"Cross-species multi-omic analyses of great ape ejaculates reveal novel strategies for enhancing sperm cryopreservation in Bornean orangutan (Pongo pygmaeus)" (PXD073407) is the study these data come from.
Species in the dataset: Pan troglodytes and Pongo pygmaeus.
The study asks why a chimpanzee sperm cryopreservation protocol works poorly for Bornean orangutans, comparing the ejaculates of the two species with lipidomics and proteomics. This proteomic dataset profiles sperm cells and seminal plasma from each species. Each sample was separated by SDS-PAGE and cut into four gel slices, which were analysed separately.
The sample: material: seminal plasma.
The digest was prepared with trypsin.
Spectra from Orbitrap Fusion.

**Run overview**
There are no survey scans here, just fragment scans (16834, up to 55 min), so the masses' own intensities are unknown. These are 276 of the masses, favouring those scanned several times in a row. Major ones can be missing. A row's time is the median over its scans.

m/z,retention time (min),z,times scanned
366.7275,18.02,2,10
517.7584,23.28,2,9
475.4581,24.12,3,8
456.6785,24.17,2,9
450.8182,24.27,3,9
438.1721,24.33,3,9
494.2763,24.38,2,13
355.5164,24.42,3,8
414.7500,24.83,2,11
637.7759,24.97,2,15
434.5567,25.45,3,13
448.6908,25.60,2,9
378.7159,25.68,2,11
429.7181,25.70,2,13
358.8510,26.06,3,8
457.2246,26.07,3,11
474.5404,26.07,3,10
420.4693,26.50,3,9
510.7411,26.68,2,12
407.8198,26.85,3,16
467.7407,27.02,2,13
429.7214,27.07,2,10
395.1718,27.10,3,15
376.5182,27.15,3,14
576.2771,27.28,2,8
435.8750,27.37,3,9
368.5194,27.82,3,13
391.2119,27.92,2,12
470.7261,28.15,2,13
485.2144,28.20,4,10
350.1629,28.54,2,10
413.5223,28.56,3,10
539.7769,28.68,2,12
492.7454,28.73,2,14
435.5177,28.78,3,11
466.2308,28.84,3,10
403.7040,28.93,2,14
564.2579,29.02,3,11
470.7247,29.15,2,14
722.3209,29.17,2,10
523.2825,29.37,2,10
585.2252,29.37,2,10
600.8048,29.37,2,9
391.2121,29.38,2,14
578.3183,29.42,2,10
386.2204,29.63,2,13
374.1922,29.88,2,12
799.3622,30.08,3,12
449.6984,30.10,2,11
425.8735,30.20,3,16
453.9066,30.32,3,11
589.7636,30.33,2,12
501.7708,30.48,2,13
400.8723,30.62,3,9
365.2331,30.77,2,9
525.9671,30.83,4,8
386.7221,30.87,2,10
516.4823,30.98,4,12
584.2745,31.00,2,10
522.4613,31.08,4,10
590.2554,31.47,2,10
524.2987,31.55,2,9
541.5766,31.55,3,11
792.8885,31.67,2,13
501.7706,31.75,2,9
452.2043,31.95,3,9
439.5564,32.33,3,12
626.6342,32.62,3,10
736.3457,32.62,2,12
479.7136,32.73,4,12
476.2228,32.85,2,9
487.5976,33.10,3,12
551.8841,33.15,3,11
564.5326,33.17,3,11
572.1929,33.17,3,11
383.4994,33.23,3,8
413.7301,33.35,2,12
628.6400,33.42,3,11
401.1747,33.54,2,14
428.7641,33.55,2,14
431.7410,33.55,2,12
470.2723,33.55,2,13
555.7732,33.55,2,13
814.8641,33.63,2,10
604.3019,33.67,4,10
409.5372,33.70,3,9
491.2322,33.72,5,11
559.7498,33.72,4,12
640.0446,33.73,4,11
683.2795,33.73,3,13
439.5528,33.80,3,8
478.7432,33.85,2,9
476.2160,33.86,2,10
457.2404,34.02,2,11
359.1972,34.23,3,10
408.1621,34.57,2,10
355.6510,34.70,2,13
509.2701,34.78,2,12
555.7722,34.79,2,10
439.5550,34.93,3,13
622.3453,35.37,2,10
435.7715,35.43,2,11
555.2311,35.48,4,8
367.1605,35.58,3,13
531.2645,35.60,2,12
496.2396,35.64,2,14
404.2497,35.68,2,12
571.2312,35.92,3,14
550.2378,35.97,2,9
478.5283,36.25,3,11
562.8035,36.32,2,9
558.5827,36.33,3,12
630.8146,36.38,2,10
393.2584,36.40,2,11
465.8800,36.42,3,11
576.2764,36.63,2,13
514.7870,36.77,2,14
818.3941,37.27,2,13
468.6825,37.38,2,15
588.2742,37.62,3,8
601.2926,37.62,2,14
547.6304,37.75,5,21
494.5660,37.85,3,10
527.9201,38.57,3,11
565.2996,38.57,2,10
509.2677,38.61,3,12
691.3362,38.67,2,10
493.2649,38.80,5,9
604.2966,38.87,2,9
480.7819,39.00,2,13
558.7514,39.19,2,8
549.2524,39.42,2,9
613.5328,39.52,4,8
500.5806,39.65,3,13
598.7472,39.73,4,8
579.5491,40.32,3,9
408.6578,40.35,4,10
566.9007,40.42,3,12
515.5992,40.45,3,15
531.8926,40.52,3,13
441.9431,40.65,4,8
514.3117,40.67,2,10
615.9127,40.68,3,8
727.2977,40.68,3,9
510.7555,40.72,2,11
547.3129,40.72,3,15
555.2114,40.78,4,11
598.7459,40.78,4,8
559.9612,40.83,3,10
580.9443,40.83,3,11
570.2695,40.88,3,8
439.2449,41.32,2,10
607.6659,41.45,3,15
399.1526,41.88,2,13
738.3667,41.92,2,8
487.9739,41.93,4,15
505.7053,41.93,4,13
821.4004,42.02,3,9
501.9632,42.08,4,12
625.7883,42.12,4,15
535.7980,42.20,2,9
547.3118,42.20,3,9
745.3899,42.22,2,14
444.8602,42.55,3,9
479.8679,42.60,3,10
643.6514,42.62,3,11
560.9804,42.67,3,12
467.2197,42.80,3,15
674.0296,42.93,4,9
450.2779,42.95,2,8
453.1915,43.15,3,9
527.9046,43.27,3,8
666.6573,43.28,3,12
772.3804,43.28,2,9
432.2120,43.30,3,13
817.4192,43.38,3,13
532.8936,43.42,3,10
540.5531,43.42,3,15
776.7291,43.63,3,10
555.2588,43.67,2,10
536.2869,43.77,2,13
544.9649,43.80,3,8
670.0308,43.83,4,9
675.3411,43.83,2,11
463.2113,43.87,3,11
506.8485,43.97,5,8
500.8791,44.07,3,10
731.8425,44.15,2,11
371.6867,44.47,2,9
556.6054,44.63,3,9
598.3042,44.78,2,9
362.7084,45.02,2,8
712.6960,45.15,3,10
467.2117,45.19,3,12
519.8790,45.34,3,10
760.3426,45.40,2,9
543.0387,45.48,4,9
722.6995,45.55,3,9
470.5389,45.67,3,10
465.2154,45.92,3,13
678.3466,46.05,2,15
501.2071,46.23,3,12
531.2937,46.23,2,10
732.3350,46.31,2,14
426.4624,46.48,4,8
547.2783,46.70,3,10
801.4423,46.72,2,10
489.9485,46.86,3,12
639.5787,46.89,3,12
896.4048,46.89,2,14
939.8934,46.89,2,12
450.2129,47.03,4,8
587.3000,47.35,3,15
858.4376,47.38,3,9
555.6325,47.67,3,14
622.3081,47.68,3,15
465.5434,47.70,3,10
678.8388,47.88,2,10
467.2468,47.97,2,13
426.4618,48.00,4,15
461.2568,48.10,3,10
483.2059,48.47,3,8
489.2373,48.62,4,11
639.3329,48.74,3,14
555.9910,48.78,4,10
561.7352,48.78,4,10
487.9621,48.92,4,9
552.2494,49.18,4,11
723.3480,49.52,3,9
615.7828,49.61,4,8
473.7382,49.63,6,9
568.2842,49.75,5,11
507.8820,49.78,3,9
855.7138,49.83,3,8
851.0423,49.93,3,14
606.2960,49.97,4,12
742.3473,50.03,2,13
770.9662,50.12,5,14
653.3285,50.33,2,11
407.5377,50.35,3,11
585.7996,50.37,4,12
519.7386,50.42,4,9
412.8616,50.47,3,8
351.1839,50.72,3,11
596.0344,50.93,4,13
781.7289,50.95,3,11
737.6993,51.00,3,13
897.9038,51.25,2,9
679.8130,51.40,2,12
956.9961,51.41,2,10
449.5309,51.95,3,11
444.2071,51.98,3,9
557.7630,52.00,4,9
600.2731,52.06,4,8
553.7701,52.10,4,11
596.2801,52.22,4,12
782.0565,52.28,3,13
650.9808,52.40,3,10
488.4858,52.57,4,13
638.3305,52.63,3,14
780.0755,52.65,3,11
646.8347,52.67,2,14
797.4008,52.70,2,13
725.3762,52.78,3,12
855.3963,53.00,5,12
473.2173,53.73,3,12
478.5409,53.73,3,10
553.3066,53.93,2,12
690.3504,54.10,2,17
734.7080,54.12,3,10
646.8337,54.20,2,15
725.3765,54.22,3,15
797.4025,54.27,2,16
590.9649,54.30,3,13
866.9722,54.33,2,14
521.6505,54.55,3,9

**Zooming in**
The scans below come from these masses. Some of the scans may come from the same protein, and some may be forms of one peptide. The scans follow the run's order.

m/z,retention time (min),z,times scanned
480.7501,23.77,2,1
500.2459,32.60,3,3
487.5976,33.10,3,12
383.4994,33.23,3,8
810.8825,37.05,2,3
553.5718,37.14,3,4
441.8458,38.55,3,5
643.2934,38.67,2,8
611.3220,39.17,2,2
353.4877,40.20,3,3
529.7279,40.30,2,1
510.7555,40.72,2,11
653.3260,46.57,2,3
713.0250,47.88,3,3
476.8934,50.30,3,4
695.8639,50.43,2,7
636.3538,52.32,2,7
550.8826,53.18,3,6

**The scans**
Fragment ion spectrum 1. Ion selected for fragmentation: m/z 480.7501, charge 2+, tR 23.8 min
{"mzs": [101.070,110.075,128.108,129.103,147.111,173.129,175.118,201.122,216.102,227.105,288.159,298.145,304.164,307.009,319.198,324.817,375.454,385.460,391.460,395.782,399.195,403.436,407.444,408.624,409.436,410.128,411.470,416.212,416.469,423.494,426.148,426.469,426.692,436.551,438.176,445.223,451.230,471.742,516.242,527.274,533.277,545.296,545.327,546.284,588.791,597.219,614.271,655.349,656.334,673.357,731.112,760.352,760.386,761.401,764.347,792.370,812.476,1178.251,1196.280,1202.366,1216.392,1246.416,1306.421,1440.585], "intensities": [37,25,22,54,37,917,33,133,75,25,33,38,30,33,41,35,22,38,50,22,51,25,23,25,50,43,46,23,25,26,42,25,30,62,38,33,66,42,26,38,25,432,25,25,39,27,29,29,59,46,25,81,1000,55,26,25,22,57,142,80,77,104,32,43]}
Ranked matches:
* TVSQPEATK, probability 98%
From: Lactotransferrin (CK820_G0005229, A0A2J8PAE9)
Ion assignments: imm. Q at 101.07; y1-18 at 129.10; y1 at 147.11; a2 at 173.13; b2 at 201.12; internal-PE at 227.11; b3 at 288.16; y3 at 319.20; b4-17 at 399.20; b4 at 416.21; prec-18(2+) at 471.74; y5-18 at 527.27; y5 at 545.30; y6-18 at 655.35; y6-17 at 656.33; y6 at 673.36; y7 at 760.39

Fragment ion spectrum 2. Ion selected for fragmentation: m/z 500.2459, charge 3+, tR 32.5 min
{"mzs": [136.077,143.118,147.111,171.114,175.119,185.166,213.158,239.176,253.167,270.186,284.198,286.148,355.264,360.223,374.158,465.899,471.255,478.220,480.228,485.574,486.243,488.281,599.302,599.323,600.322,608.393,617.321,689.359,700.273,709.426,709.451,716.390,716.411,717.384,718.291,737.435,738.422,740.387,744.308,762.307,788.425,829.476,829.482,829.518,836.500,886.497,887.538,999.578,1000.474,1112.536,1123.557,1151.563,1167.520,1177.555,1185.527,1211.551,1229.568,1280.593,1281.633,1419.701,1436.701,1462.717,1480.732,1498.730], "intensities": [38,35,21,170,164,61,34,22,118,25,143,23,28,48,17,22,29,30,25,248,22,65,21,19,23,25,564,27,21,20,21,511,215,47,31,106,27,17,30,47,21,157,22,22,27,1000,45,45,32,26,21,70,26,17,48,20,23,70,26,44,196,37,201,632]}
Ranked matches:
* LRPVAAEVYGTER with a calcium ion in place of two protons (+37.947 Da) (unlocalised), probability 40%
From: Lactotransferrin (CK820_G0005229, A0A2J8PAE9), if the peptide is right
Ion assignments: imm. Y at 136.08; y1 at 175.12; b2-17 at 253.17; b6 at 608.39; b7 at 737.44; y6-18 at 744.31; y6 at 762.31; b8 at 836.50; b9 at 999.58; y11-18 at 1211.55; y11 at 1229.57

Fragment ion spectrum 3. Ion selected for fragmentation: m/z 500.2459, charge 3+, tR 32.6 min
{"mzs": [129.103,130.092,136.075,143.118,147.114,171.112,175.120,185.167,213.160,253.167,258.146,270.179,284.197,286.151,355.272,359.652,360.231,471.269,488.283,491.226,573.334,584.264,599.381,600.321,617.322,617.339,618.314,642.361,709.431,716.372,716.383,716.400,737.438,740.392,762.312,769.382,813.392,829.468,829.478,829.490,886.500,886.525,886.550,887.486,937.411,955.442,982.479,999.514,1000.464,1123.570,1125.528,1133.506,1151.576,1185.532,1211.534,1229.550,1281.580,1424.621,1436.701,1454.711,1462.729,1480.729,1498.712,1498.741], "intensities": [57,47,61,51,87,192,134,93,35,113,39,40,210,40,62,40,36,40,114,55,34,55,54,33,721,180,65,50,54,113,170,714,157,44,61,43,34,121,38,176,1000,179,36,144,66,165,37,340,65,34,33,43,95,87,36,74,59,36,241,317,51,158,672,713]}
Ranked matches: unidentified

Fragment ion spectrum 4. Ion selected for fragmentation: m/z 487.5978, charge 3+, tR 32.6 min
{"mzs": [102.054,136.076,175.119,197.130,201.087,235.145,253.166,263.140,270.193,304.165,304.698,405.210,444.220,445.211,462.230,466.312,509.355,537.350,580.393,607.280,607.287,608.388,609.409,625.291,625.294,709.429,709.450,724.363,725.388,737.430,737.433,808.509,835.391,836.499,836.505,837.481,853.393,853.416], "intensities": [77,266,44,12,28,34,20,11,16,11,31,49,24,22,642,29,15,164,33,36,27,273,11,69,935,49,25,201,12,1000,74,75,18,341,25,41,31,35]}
Ranked matches:
* LRPVAAEVYGTER, probability 99%
From: Lactotransferrin (CK820_G0005229, A0A2J8PAE9)
Ion assignments: imm. E at 102.05; imm. Y at 136.08; y1 at 175.12; internal-PV at 197.13; internal-AE at 201.09; internal-VY-28 at 235.15; b2-17 at 253.17; internal-VY at 263.14; b2 at 270.19; y2 at 304.17; b6(2+) at 304.70; y3 at 405.21; y4-18 at 444.22; y4 at 462.23; b4 at 466.31; a5 at 509.36; b5 at 537.35; a6 at 580.39; y5-18 at 607.28; b6 at 608.39; y5 at 625.29; y6 at 724.36; b7 at 737.43; a8 at 808.51; y7-18 at 835.39; b8 at 836.50

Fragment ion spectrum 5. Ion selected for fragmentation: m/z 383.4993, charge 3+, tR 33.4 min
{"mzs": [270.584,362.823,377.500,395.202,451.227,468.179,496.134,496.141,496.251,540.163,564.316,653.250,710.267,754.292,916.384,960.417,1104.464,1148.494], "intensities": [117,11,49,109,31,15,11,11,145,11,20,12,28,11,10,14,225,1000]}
Ranked matches: unknown

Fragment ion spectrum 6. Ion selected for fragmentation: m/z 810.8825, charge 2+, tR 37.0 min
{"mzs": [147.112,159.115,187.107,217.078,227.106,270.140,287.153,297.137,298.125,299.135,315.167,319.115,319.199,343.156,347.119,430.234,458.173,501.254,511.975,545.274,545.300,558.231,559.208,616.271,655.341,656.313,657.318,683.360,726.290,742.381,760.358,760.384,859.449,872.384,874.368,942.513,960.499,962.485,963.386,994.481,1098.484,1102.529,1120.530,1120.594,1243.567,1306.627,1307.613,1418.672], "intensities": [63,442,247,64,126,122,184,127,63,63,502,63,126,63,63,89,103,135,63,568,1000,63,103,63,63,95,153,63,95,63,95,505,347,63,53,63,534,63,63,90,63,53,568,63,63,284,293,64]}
Compared with scan 1, the neutral mass is about 660.26 Da heavier. Shared peaks include scan 1's y1, y3, y5 and y7.
Ranked matches:
* SVQWC[Carbamidomethyl]TVSQPEATK, probability 99%
From: Lactotransferrin (CK820_G0005229, A0A2J8PAE9)
Ion assignments: y1 at 147.11; a2 at 159.12; b2 at 187.11; b3 at 315.17; y3 at 319.20; internal-WC[Carbamidomethyl] at 347.12; y8(2+) at 430.23; b4 at 501.25; y5 at 545.30; y6-18 at 655.34; y6-17 at 656.31; y7-18 at 742.38; y7 at 760.38; y8 at 859.45; y9 at 960.50; y10-18 at 1102.53; y10 at 1120.53; y11 at 1306.63

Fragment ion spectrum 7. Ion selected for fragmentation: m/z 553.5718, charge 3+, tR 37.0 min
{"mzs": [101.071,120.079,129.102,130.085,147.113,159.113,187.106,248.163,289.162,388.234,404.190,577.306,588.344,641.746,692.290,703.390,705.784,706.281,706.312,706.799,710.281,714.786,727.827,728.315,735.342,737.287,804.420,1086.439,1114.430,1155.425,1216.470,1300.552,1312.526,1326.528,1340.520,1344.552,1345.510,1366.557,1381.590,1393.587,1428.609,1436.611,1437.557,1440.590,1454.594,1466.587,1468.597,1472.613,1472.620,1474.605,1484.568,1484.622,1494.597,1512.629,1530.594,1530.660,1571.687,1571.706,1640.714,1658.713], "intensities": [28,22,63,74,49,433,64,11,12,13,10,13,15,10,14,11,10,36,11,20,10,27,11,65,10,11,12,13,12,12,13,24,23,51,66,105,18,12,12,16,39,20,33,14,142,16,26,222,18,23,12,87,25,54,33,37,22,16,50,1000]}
Ranked matches:
* SVQWC[Carbamidomethyl]TVSQPEATK and a calcium ion in place of two protons (+37.947 Da), position not fixed by the fragments, probability 35%
From: Lactotransferrin (CK820_G0005229, A0A2J8PAE9), if the peptide is right
Ion assignments: imm. Q at 101.07; y1-18 at 129.10; y1-17 at 130.09; y1 at 147.11; a2 at 159.11; b2 at 187.11; y2 at 248.16; a11 at 1312.53; y11-18 at 1326.53; b11 at 1340.52; y11 at 1344.55; y12-18 at 1454.59; y12 at 1472.61; a13 at 1484.62; b13-18 at 1494.60; b13 at 1512.63; y13 at 1571.69; prec at 1658.71

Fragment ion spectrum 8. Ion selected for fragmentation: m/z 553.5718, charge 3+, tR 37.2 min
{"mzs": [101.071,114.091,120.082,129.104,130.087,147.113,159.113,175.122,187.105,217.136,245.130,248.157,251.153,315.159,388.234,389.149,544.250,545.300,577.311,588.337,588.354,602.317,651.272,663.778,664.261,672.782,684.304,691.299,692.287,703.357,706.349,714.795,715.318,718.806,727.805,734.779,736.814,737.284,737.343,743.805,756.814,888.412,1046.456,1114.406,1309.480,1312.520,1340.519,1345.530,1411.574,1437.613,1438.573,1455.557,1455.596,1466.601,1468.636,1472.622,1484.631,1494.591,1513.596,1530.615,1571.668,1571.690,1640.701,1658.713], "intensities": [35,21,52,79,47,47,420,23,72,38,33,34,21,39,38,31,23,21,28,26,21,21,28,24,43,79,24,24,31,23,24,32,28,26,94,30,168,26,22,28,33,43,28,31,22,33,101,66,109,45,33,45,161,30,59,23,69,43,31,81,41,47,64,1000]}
Ranked matches:
* SVQWC[Carbamidomethyl]TVSQPEATK plus a calcium ion in place of two protons (+37.947 Da), site not determined, probability 30%
From: Lactotransferrin (CK820_G0005229, A0A2J8PAE9), if the peptide is right
Ion assignments: imm. Q at 101.07; y1-18 at 129.10; y1-17 at 130.09; y1 at 147.11; a2 at 159.11; b2 at 187.11; y2 at 248.16; y11-18(2+) at 663.78; y11-17(2+) at 664.26; y11(2+) at 672.78; y12-18(2+) at 727.81; y12(2+) at 736.81; b11 at 1340.52; b12 at 1411.57; y12-17 at 1455.60; y12 at 1472.62; b13-18 at 1494.59; y13 at 1571.69; prec at 1658.71

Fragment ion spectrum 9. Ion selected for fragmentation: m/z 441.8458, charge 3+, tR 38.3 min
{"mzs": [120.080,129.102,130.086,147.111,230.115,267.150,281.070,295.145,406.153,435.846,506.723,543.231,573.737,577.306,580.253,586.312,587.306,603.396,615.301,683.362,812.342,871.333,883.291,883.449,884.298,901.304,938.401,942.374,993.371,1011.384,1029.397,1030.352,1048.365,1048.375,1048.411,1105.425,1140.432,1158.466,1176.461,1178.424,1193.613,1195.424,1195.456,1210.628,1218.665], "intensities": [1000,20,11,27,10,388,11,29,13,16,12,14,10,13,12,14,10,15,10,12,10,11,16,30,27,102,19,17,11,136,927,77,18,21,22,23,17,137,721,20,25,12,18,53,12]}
Ranked matches:
* FFSASC[Carbamidomethyl]VPGADK + a calcium ion in place of two protons (+37.947 Da) (site open), probability 35%
From: Lactotransferrin (CK820_G0005229, A0A2J8PAE9), if the peptide is right
Ion assignments: imm. F at 120.08; y1-18 at 129.10; y1-17 at 130.09; y1 at 147.11; a2 at 267.15; b2 at 295.15; prec-18(3+) at 435.85; y8 at 871.33; y9 at 942.37; y10-18 at 1011.38; y10 at 1029.40; y11-18 at 1158.47; y11 at 1176.46

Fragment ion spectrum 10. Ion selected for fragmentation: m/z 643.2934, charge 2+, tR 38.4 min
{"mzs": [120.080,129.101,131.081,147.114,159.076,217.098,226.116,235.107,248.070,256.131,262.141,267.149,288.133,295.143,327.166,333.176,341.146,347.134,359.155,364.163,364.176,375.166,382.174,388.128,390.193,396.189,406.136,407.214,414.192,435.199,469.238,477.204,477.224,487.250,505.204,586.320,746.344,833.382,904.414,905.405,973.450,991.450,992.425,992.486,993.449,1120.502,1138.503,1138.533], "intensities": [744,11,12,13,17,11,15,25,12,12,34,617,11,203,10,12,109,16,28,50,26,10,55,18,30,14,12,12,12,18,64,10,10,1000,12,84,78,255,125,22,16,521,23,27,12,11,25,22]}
Ranked matches:
* FFSASC[Carbamidomethyl]VPGADK, probability 99%
From: Lactotransferrin (CK820_G0005229, A0A2J8PAE9)
Ion assignments: imm. F at 120.08; y1-18 at 129.10; internal-SA-28 at 131.08; y1 at 147.11; internal-SA at 159.08; internal-FS-18 at 217.10; internal-PGA at 226.12; internal-FS at 235.11; internal-SC[Carbamidomethyl] at 248.07; y2 at 262.14; a2 at 267.15; b2 at 295.14; y3 at 333.18; internal-PGAD at 341.15; b3-18 at 364.16; b3 at 382.17; y4 at 390.19; internal-SASC[Carbamidomethyl] at 406.14; b4-18 at 435.20; y5-18 at 469.24; y5 at 487.25; y6 at 586.32; y7 at 746.34; y8 at 833.38; y9 at 904.41; y10-18 at 973.45; y10 at 991.45; y11-18 at 1120.50; y11 at 1138.53

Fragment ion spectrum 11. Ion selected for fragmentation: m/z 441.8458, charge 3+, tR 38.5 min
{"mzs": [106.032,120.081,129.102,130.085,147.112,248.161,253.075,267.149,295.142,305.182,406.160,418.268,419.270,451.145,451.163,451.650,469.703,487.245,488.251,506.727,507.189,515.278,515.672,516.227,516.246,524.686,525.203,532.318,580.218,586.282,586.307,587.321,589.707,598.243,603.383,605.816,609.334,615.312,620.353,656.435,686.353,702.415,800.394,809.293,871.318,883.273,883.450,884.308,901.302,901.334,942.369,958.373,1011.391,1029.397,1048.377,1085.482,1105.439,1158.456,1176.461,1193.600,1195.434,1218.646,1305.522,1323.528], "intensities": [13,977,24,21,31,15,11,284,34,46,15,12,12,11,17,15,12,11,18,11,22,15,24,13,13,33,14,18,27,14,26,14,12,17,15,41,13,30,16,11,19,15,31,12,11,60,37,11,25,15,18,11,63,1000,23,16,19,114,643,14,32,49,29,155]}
Compared with scan 10, the neutral mass is about 37.94 Da heavier. The peaks in common include scan 10's b2 and y1. Moved by the same mass: that scan's y5 to 525.20, y8 to 871.32, y9 to 942.37, y10 to 1029.40, y11 to 1176.46.
Ranked matches:
* FFSASC[Carbamidomethyl]VPGADK plus a calcium ion in place of two protons (+37.947 Da), site not determined, probability 90%
From: Lactotransferrin (CK820_G0005229, A0A2J8PAE9)
Ion assignments: imm. F at 120.08; y1-18 at 129.10; y1-17 at 130.09; y1 at 147.11; a2 at 267.15; b2 at 295.14; y5-18 at 507.19; y5 at 525.20; y11-17(2+) at 580.22; y8 at 871.32; y9 at 942.37; y10-18 at 1011.39; y10 at 1029.40; y11-18 at 1158.46; y11 at 1176.46; prec at 1323.53

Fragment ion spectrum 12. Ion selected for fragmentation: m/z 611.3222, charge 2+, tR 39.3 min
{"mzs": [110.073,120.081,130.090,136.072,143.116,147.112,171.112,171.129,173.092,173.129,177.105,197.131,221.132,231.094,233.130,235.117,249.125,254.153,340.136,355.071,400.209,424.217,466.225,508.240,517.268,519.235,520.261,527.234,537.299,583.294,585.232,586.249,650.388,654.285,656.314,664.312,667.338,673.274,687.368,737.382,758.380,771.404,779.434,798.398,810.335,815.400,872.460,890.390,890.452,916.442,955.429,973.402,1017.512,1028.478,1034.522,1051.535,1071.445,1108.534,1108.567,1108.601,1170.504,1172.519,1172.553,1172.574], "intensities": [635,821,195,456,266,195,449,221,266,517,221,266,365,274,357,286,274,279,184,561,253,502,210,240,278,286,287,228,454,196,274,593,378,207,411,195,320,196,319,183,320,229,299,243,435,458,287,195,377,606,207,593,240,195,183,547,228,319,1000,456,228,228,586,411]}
Ranked matches:
* LGGSQELLNYK, probability 99%
From: Semenogelin-2 (SEMG2, P0C7A5, Pongo pygmaeus)
Ion assignments: a2 at 143.12; y1 at 147.11; b2 at 171.11; y3 at 424.22; y9-18(2+) at 517.27; y4 at 537.30; y5 at 650.39; b7-18 at 667.34; y6 at 779.43; y7-17 at 890.45; y9-17 at 1034.52; y9 at 1051.54; y10 at 1108.57

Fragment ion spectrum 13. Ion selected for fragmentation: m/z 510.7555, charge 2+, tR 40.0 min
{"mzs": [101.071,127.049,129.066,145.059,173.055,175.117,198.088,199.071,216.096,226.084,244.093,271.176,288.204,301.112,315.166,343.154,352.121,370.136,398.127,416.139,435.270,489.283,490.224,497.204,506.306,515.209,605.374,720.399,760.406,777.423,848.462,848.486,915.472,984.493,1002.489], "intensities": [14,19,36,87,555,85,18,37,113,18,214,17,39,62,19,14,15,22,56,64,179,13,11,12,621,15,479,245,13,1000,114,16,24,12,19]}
Ranked matches:
* DGAGDVAFIR, probability 99%
From: Lactotransferrin (CK820_G0005229, A0A2J8PAE9)
Ion assignments: internal-GA-28 at 101.07; internal-GA at 129.07; a2 at 145.06; b2 at 173.06; y1 at 175.12; a3 at 216.10; b3-18 at 226.08; b3 at 244.09; y2-17 at 271.18; y2 at 288.20; b4 at 301.11; b5-18 at 398.13; b5 at 416.14; y3 at 435.27; y4-17 at 489.28; y4 at 506.31; b6 at 515.21; y5 at 605.37; y6 at 720.40; y7 at 777.42; y8 at 848.46

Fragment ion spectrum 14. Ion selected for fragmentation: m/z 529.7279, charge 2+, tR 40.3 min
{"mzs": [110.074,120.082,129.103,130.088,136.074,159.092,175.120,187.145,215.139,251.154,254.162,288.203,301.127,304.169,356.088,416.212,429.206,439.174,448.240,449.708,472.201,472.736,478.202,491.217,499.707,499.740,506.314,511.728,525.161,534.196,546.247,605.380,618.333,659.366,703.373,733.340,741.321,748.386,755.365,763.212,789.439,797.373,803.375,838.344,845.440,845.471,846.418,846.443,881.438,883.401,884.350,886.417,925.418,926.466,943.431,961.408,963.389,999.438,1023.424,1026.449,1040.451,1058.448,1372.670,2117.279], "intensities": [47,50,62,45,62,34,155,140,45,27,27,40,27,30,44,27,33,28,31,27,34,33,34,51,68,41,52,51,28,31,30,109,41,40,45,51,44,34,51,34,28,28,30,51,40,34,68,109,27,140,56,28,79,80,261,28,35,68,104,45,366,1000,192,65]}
Against scan 13, this peptide measures about 37.94 Da heavier. Recurring here: that scan's y1, y2, y4 and y5. Shifted by that mass: scan 13's y8 to 886.42.
Ranked matches:
* DGAGDVAFIR + a calcium ion in place of two protons (+37.947 Da) (site open), probability 90%
From: Lactotransferrin (CK820_G0005229, A0A2J8PAE9)
Ion assignments: imm. F at 120.08; y1 at 175.12; y2 at 288.20; y4 at 506.31; y5 at 605.38; y6-17 at 741.32; y7-18 at 797.37; b9 at 884.35; y8 at 886.42; y9-18 at 925.42; y9 at 943.43

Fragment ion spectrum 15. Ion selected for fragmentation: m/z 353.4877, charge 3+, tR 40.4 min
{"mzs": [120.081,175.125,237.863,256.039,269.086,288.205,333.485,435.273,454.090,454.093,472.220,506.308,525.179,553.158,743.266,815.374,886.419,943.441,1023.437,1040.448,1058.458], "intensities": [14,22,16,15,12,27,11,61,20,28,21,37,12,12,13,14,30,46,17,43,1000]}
Same neutral mass as scan 14, in a different charge state and at about the same time. Shared peaks include that scan's y2, y4, y8 and y9.
Ranked matches:
* DGAGDVAFIR with a calcium ion in place of two protons (+37.947 Da) (unlocalised), probability 90%
From: Lactotransferrin (CK820_G0005229, A0A2J8PAE9)
Ion assignments: imm. F at 120.08; y2 at 288.21; y3 at 435.27; b5 at 454.09; y9(2+) at 472.22; y4 at 506.31; b6 at 553.16; y7 at 815.37; y8 at 886.42; y9 at 943.44; prec at 1058.46

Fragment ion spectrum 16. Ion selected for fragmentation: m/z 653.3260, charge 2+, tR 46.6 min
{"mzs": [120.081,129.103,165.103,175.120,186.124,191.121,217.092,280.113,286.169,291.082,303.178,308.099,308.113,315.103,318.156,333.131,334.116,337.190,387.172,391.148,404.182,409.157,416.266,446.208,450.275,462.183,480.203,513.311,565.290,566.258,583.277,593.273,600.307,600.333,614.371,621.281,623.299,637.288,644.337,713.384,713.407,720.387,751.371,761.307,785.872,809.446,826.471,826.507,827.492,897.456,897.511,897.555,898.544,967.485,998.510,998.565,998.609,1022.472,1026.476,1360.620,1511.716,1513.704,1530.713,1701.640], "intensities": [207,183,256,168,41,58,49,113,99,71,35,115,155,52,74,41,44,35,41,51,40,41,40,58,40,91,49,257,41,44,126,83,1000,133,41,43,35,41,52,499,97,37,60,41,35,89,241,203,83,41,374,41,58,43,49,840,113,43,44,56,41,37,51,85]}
Ranked matches:
* FC[Carbamidomethyl]TALLPVNDR, probability 99%
From: Phospholipase A1 member A (PLA1A, A0A6D2WEQ9)
Ion assignments: imm. F at 120.08; y1 at 175.12; a2 at 280.11; b3-18 at 391.15; y3 at 404.18; b3 at 409.16; internal-C[Carbamidomethyl]TAL at 446.21; b4-18 at 462.18; y5-17 at 583.28; b5 at 593.27; y5 at 600.31; prec-18(2+) at 644.34; y6 at 713.38; y7-17 at 809.45; y7 at 826.47; y8 at 897.51; b9-18 at 998.51; y9 at 998.57

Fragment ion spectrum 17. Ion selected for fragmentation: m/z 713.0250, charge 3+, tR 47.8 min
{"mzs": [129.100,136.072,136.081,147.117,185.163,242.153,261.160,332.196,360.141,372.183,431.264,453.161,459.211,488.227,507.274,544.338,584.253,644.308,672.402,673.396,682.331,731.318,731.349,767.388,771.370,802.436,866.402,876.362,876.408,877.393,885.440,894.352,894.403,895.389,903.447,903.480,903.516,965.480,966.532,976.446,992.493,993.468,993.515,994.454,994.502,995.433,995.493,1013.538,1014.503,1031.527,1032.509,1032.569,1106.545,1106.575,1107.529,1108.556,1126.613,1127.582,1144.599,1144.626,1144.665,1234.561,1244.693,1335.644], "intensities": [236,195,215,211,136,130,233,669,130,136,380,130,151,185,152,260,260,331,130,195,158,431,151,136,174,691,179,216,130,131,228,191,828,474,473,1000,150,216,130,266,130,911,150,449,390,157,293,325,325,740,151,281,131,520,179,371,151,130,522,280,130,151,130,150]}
Ranked matches:
* QGRSQSSYVLQTEELVANK, probability 99%
From: Semenogelin-2 (SEMG2, P0C7A5, Pongo pygmaeus)
Ion assignments: y2 at 261.16; y3 at 332.20; internal-TEE at 360.14; y4 at 431.26; b9-18(2+) at 488.23; y9-18(2+) at 507.27; y5 at 544.34; b6 at 644.31; y6 at 673.40; b7 at 731.35; y7 at 802.44; b8-18 at 876.41; b8-17 at 877.39; b8 at 894.40; b16(2+) at 903.45; y8 at 903.48; a9 at 965.48; b9-17 at 976.45; b9 at 993.47; y9-18 at 1013.54; y9-17 at 1014.50; y9 at 1031.53; b10 at 1106.55; y10-18 at 1126.61; y10-17 at 1127.58; y10 at 1144.63; b12 at 1335.64

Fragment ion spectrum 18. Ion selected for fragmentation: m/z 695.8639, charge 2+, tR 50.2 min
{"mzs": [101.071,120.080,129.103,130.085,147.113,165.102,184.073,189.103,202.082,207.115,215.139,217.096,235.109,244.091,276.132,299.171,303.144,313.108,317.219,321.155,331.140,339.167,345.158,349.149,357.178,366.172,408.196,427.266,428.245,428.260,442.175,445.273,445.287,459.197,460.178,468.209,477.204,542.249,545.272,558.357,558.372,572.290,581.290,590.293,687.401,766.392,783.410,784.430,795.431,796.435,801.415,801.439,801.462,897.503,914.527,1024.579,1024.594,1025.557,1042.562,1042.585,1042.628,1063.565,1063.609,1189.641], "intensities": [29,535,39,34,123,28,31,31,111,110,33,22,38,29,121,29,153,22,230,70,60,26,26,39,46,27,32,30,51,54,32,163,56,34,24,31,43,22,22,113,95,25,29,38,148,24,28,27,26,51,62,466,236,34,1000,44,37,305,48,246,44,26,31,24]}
Ranked matches:
* GGSFQLNELQGLK, probability 99%
From: Lactotransferrin (CK820_G0005229, A0A2J8PAE9)
Ion assignments: imm. Q at 101.07; imm. F at 120.08; y1-18 at 129.10; y1-17 at 130.09; y1 at 147.11; b3-18 at 184.07; b3 at 202.08; internal-SF-18 at 217.10; internal-SF at 235.11; internal-NE at 244.09; internal-FQ at 276.13; internal-LQG at 299.17; y3 at 317.22; a4 at 321.16; b4-18 at 331.14; internal-LNE-18 at 339.17; b4 at 349.15; internal-LNE at 357.18; y4-18 at 427.27; y4-17 at 428.25; y4 at 445.27; b5-18 at 459.20; b5-17 at 460.18; b5 at 477.20; y5 at 558.36; b6-18 at 572.29; b6 at 590.29; y6 at 687.40; y7-17 at 784.43; y7 at 801.44; y8-17 at 897.50; y8 at 914.53; y9-18 at 1024.58; y9-17 at 1025.56; y9 at 1042.59; y10 at 1189.64

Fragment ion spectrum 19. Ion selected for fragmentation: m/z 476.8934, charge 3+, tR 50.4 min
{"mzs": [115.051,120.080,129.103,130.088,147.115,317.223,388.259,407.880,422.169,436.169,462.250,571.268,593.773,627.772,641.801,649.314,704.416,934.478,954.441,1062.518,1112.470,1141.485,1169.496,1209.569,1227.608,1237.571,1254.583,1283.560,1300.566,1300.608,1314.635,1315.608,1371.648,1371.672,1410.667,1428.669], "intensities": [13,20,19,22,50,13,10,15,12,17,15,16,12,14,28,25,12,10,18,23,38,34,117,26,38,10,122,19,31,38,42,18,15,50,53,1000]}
Relative to scan 18, the neutral mass is about 37.95 Da heavier. Recurring here: that scan's y1 and y3. Shifted by that mass: scan 18's y10 to 1227.61.
Ranked matches:
* GGSFQLNELQGLK with a calcium ion in place of two protons (+37.947 Da) (unlocalised), probability 90%
From: Lactotransferrin (CK820_G0005229, A0A2J8PAE9)
Ion assignments: b2 at 115.05; imm. F at 120.08; y1-18 at 129.10; y1-17 at 130.09; y1 at 147.12; y3 at 317.22; y11-17(2+) at 649.31; y8-18 at 934.48; y9-18 at 1062.52; b10 at 1112.47; b11 at 1169.50; y10 at 1227.61; y11 at 1314.64; y12 at 1371.65

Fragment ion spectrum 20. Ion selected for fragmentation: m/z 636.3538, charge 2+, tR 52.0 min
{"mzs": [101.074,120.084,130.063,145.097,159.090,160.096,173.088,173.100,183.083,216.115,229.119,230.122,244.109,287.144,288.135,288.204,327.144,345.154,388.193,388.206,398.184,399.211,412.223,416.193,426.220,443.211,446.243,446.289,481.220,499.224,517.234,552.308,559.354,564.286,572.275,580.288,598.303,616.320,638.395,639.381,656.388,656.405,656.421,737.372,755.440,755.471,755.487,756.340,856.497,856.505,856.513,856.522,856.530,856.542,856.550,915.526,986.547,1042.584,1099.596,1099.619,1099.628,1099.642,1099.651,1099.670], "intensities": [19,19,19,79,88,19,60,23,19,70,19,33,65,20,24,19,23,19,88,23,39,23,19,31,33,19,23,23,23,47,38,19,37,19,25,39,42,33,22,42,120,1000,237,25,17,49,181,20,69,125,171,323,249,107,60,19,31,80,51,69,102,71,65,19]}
Ranked matches:
* TAGWTVPIGTLR, probability 99%
From: Lactotransferrin (CK820_G0005229, A0A2J8PAE9)
Ion assignments: a2 at 145.10; imm. W at 159.09; imm. W isotope at 160.10; internal-GW at 244.11; internal-WT at 288.14; y2 at 288.20; internal-GWT-18 at 327.14; internal-GWT at 345.15; b4-18 at 398.18; b4 at 416.19; b5-18 at 499.22; b5 at 517.23; y5 at 559.35; b6-18 at 598.30; b6 at 616.32; y6-18 at 638.40; y6-17 at 639.38; y6 at 656.41; y7 at 755.47; y8 at 856.52; y9 at 1042.58; y10 at 1099.63

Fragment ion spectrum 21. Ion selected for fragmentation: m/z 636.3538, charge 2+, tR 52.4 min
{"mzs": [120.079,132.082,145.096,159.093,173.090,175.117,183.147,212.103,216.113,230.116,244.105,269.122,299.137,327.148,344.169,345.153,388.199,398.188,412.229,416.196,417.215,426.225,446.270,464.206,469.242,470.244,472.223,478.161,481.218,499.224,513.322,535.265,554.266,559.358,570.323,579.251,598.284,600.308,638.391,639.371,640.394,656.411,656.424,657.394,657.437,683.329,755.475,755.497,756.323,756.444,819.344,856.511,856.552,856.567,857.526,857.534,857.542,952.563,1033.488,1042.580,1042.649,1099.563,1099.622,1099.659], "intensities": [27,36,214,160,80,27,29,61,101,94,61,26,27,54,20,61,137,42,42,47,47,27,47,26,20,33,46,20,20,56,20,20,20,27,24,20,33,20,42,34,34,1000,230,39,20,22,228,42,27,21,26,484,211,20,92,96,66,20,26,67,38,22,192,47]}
The same precursor as scan 20 and at about the same time. Shared peaks include that scan's b4, y5, y6, y7, y8 and y10.
Ranked matches:
* TAGWTVPIGTLR, probability 99%
From: Lactotransferrin (CK820_G0005229, A0A2J8PAE9)
Ion assignments: a2 at 145.10; imm. W at 159.09; b2 at 173.09; y1 at 175.12; b3-18 at 212.10; internal-GW-28 at 216.11; b3 at 230.12; internal-GW at 244.11; internal-GWT at 345.15; a4 at 388.20; b4-18 at 398.19; b4 at 416.20; y4 at 446.27; b5-18 at 499.22; y5 at 559.36; y6-18 at 638.39; y6-17 at 639.37; y6 at 656.41; y7 at 755.48; y8 at 856.51; y10 at 1099.62

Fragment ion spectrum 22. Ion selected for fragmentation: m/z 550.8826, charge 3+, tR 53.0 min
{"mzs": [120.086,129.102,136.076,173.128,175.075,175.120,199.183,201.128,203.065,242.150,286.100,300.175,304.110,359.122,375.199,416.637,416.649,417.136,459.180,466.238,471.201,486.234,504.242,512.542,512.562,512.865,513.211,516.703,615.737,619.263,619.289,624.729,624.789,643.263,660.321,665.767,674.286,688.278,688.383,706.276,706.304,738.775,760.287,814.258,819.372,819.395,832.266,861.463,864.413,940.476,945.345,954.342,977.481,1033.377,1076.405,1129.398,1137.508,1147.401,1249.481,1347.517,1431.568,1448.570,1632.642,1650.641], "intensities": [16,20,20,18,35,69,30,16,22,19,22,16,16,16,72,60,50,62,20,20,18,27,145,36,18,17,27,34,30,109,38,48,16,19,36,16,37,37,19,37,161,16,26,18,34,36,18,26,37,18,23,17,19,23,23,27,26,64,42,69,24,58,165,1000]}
Ranked matches:
* DSTVFEDLSDEAER + a calcium ion in place of two protons (+37.947 Da) (site open), probability 90%
From: Lactotransferrin (CK820_G0005229, A0A2J8PAE9)
Ion assignments: a2 at 175.08; y1 at 175.12; b2 at 203.07; b3-18 at 286.10; b3 at 304.11; y3 at 375.20; y4-18 at 486.23; y4 at 504.24; y13(3+) at 512.54; y10-18(2+) at 615.74; y5 at 619.26; y10(2+) at 624.73; y11-17(2+) at 665.77; y11(2+) at 674.29; y6-18 at 688.28; y6 at 706.30; b7-18 at 814.26; y7 at 819.40; b7 at 832.27; b8 at 945.35; y8-18 at 954.34; b10-18 at 1129.40; b10 at 1147.40; y11 at 1347.52; y12-17 at 1431.57; y12 at 1448.57; prec at 1650.64

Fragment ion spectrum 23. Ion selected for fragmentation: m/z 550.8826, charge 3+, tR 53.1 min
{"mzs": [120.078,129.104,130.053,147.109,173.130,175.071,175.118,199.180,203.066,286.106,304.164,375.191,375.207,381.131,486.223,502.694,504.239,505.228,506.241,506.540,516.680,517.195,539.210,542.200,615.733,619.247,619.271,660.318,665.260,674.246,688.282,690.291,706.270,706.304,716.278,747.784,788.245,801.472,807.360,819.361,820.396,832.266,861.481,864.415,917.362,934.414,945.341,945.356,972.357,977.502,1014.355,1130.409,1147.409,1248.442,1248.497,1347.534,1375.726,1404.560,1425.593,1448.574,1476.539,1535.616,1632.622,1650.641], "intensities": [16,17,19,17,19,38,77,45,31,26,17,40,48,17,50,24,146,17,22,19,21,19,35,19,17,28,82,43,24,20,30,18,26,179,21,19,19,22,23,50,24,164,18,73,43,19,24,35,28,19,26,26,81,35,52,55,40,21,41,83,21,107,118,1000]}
The same precursor as scan 22 and at about the same time. A modification may sit on another residue here, which would move the fragments between the two sites. Shared peaks include that scan's b8, b10, y1, y4, y5, y6, y11 and y12.
Ranked matches:
* DSTVFEDLSDEAER with a potassium ion in place of a proton (+37.956 Da) (unlocalised), probability 90%
From: Lactotransferrin (CK820_G0005229, A0A2J8PAE9)
Ion assignments: imm. F at 120.08; a2 at 175.07; y1 at 175.12; b2 at 203.07; b3-18 at 286.11; y2 at 304.16; y4-18 at 486.22; y4 at 504.24; y9-18(2+) at 542.20; y10-18(2+) at 615.73; y5 at 619.27; y11-18(2+) at 665.26; y6-18 at 688.28; y6 at 706.30; y12-17(2+) at 716.28; b7 at 832.27; a8 at 917.36; y8 at 934.41; b8 at 945.36; b10 at 1147.41; y10 at 1248.50; y11 at 1347.53; y12 at 1448.57; b13 at 1476.54; y13 at 1535.62; prec at 1650.64

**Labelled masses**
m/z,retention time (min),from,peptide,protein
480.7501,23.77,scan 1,TVSQPEATK,Lactotransferrin (A0A2J8PAE9)
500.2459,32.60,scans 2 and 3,LRPVAAEVYGTER with a calcium ion in place of two protons (+37.947 Da); the site is not settled (only a guess),"Lactotransferrin (A0A2J8PAE9), if the peptide is right"
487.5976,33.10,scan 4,LRPVAAEVYGTER,Lactotransferrin (A0A2J8PAE9)
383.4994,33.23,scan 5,not assigned,-
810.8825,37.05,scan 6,SVQWC[Carbamidomethyl]TVSQPEATK,Lactotransferrin (A0A2J8PAE9)
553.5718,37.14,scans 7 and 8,"SVQWC[Carbamidomethyl]TVSQPEATK plus a calcium ion in place of two protons (+37.947 Da), site not determined (only a guess)","Lactotransferrin (A0A2J8PAE9), if the peptide is right"
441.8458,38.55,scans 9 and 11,FFSASC[Carbamidomethyl]VPGADK with a calcium ion in place of two protons (+37.947 Da) (unlocalised),Lactotransferrin (A0A2J8PAE9)
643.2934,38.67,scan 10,FFSASC[Carbamidomethyl]VPGADK,Lactotransferrin (A0A2J8PAE9)
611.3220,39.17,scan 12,LGGSQELLNYK,SEMG2
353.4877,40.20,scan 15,"DGAGDVAFIR and a calcium ion in place of two protons (+37.947 Da), position not fixed by the fragments",Lactotransferrin (A0A2J8PAE9)
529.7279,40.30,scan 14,"DGAGDVAFIR plus a calcium ion in place of two protons (+37.947 Da), site not determined",Lactotransferrin (A0A2J8PAE9)
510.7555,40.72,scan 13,DGAGDVAFIR,Lactotransferrin (A0A2J8PAE9)
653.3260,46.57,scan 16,FC[Carbamidomethyl]TALLPVNDR,PLA1A
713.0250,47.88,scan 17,QGRSQSSYVLQTEELVANK,SEMG2
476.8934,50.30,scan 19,"GGSFQLNELQGLK and a calcium ion in place of two protons (+37.947 Da), position not fixed by the fragments",Lactotransferrin (A0A2J8PAE9)
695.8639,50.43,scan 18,GGSFQLNELQGLK,Lactotransferrin (A0A2J8PAE9)
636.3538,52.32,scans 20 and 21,TAGWTVPIGTLR,Lactotransferrin (A0A2J8PAE9)
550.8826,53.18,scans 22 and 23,DSTVFEDLSDEAER with a potassium ion in place of a proton (+37.956 Da) (unlocalised),Lactotransferrin (A0A2J8PAE9)

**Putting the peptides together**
- Scans 1, 4, 6, 10, 11, 13, 14, 15, 18, 19, 20, 21, 22 and 23: 8 peptides of Lactotransferrin (CK820_G0005229, A0A2J8PAE9). These scans cover residues 36-49, 105-117, 132-144, 153-164, 183-194 and 232-255 of its 722 residues. Scans 2, 7, 8 and 9 may belong here too.
- Scans 12 and 17: 2 peptides of Semenogelin-2 (SEMG2, P0C7A5, Pongo pygmaeus). These scans cover residues 100-110 and 187-205 of its 581 residues.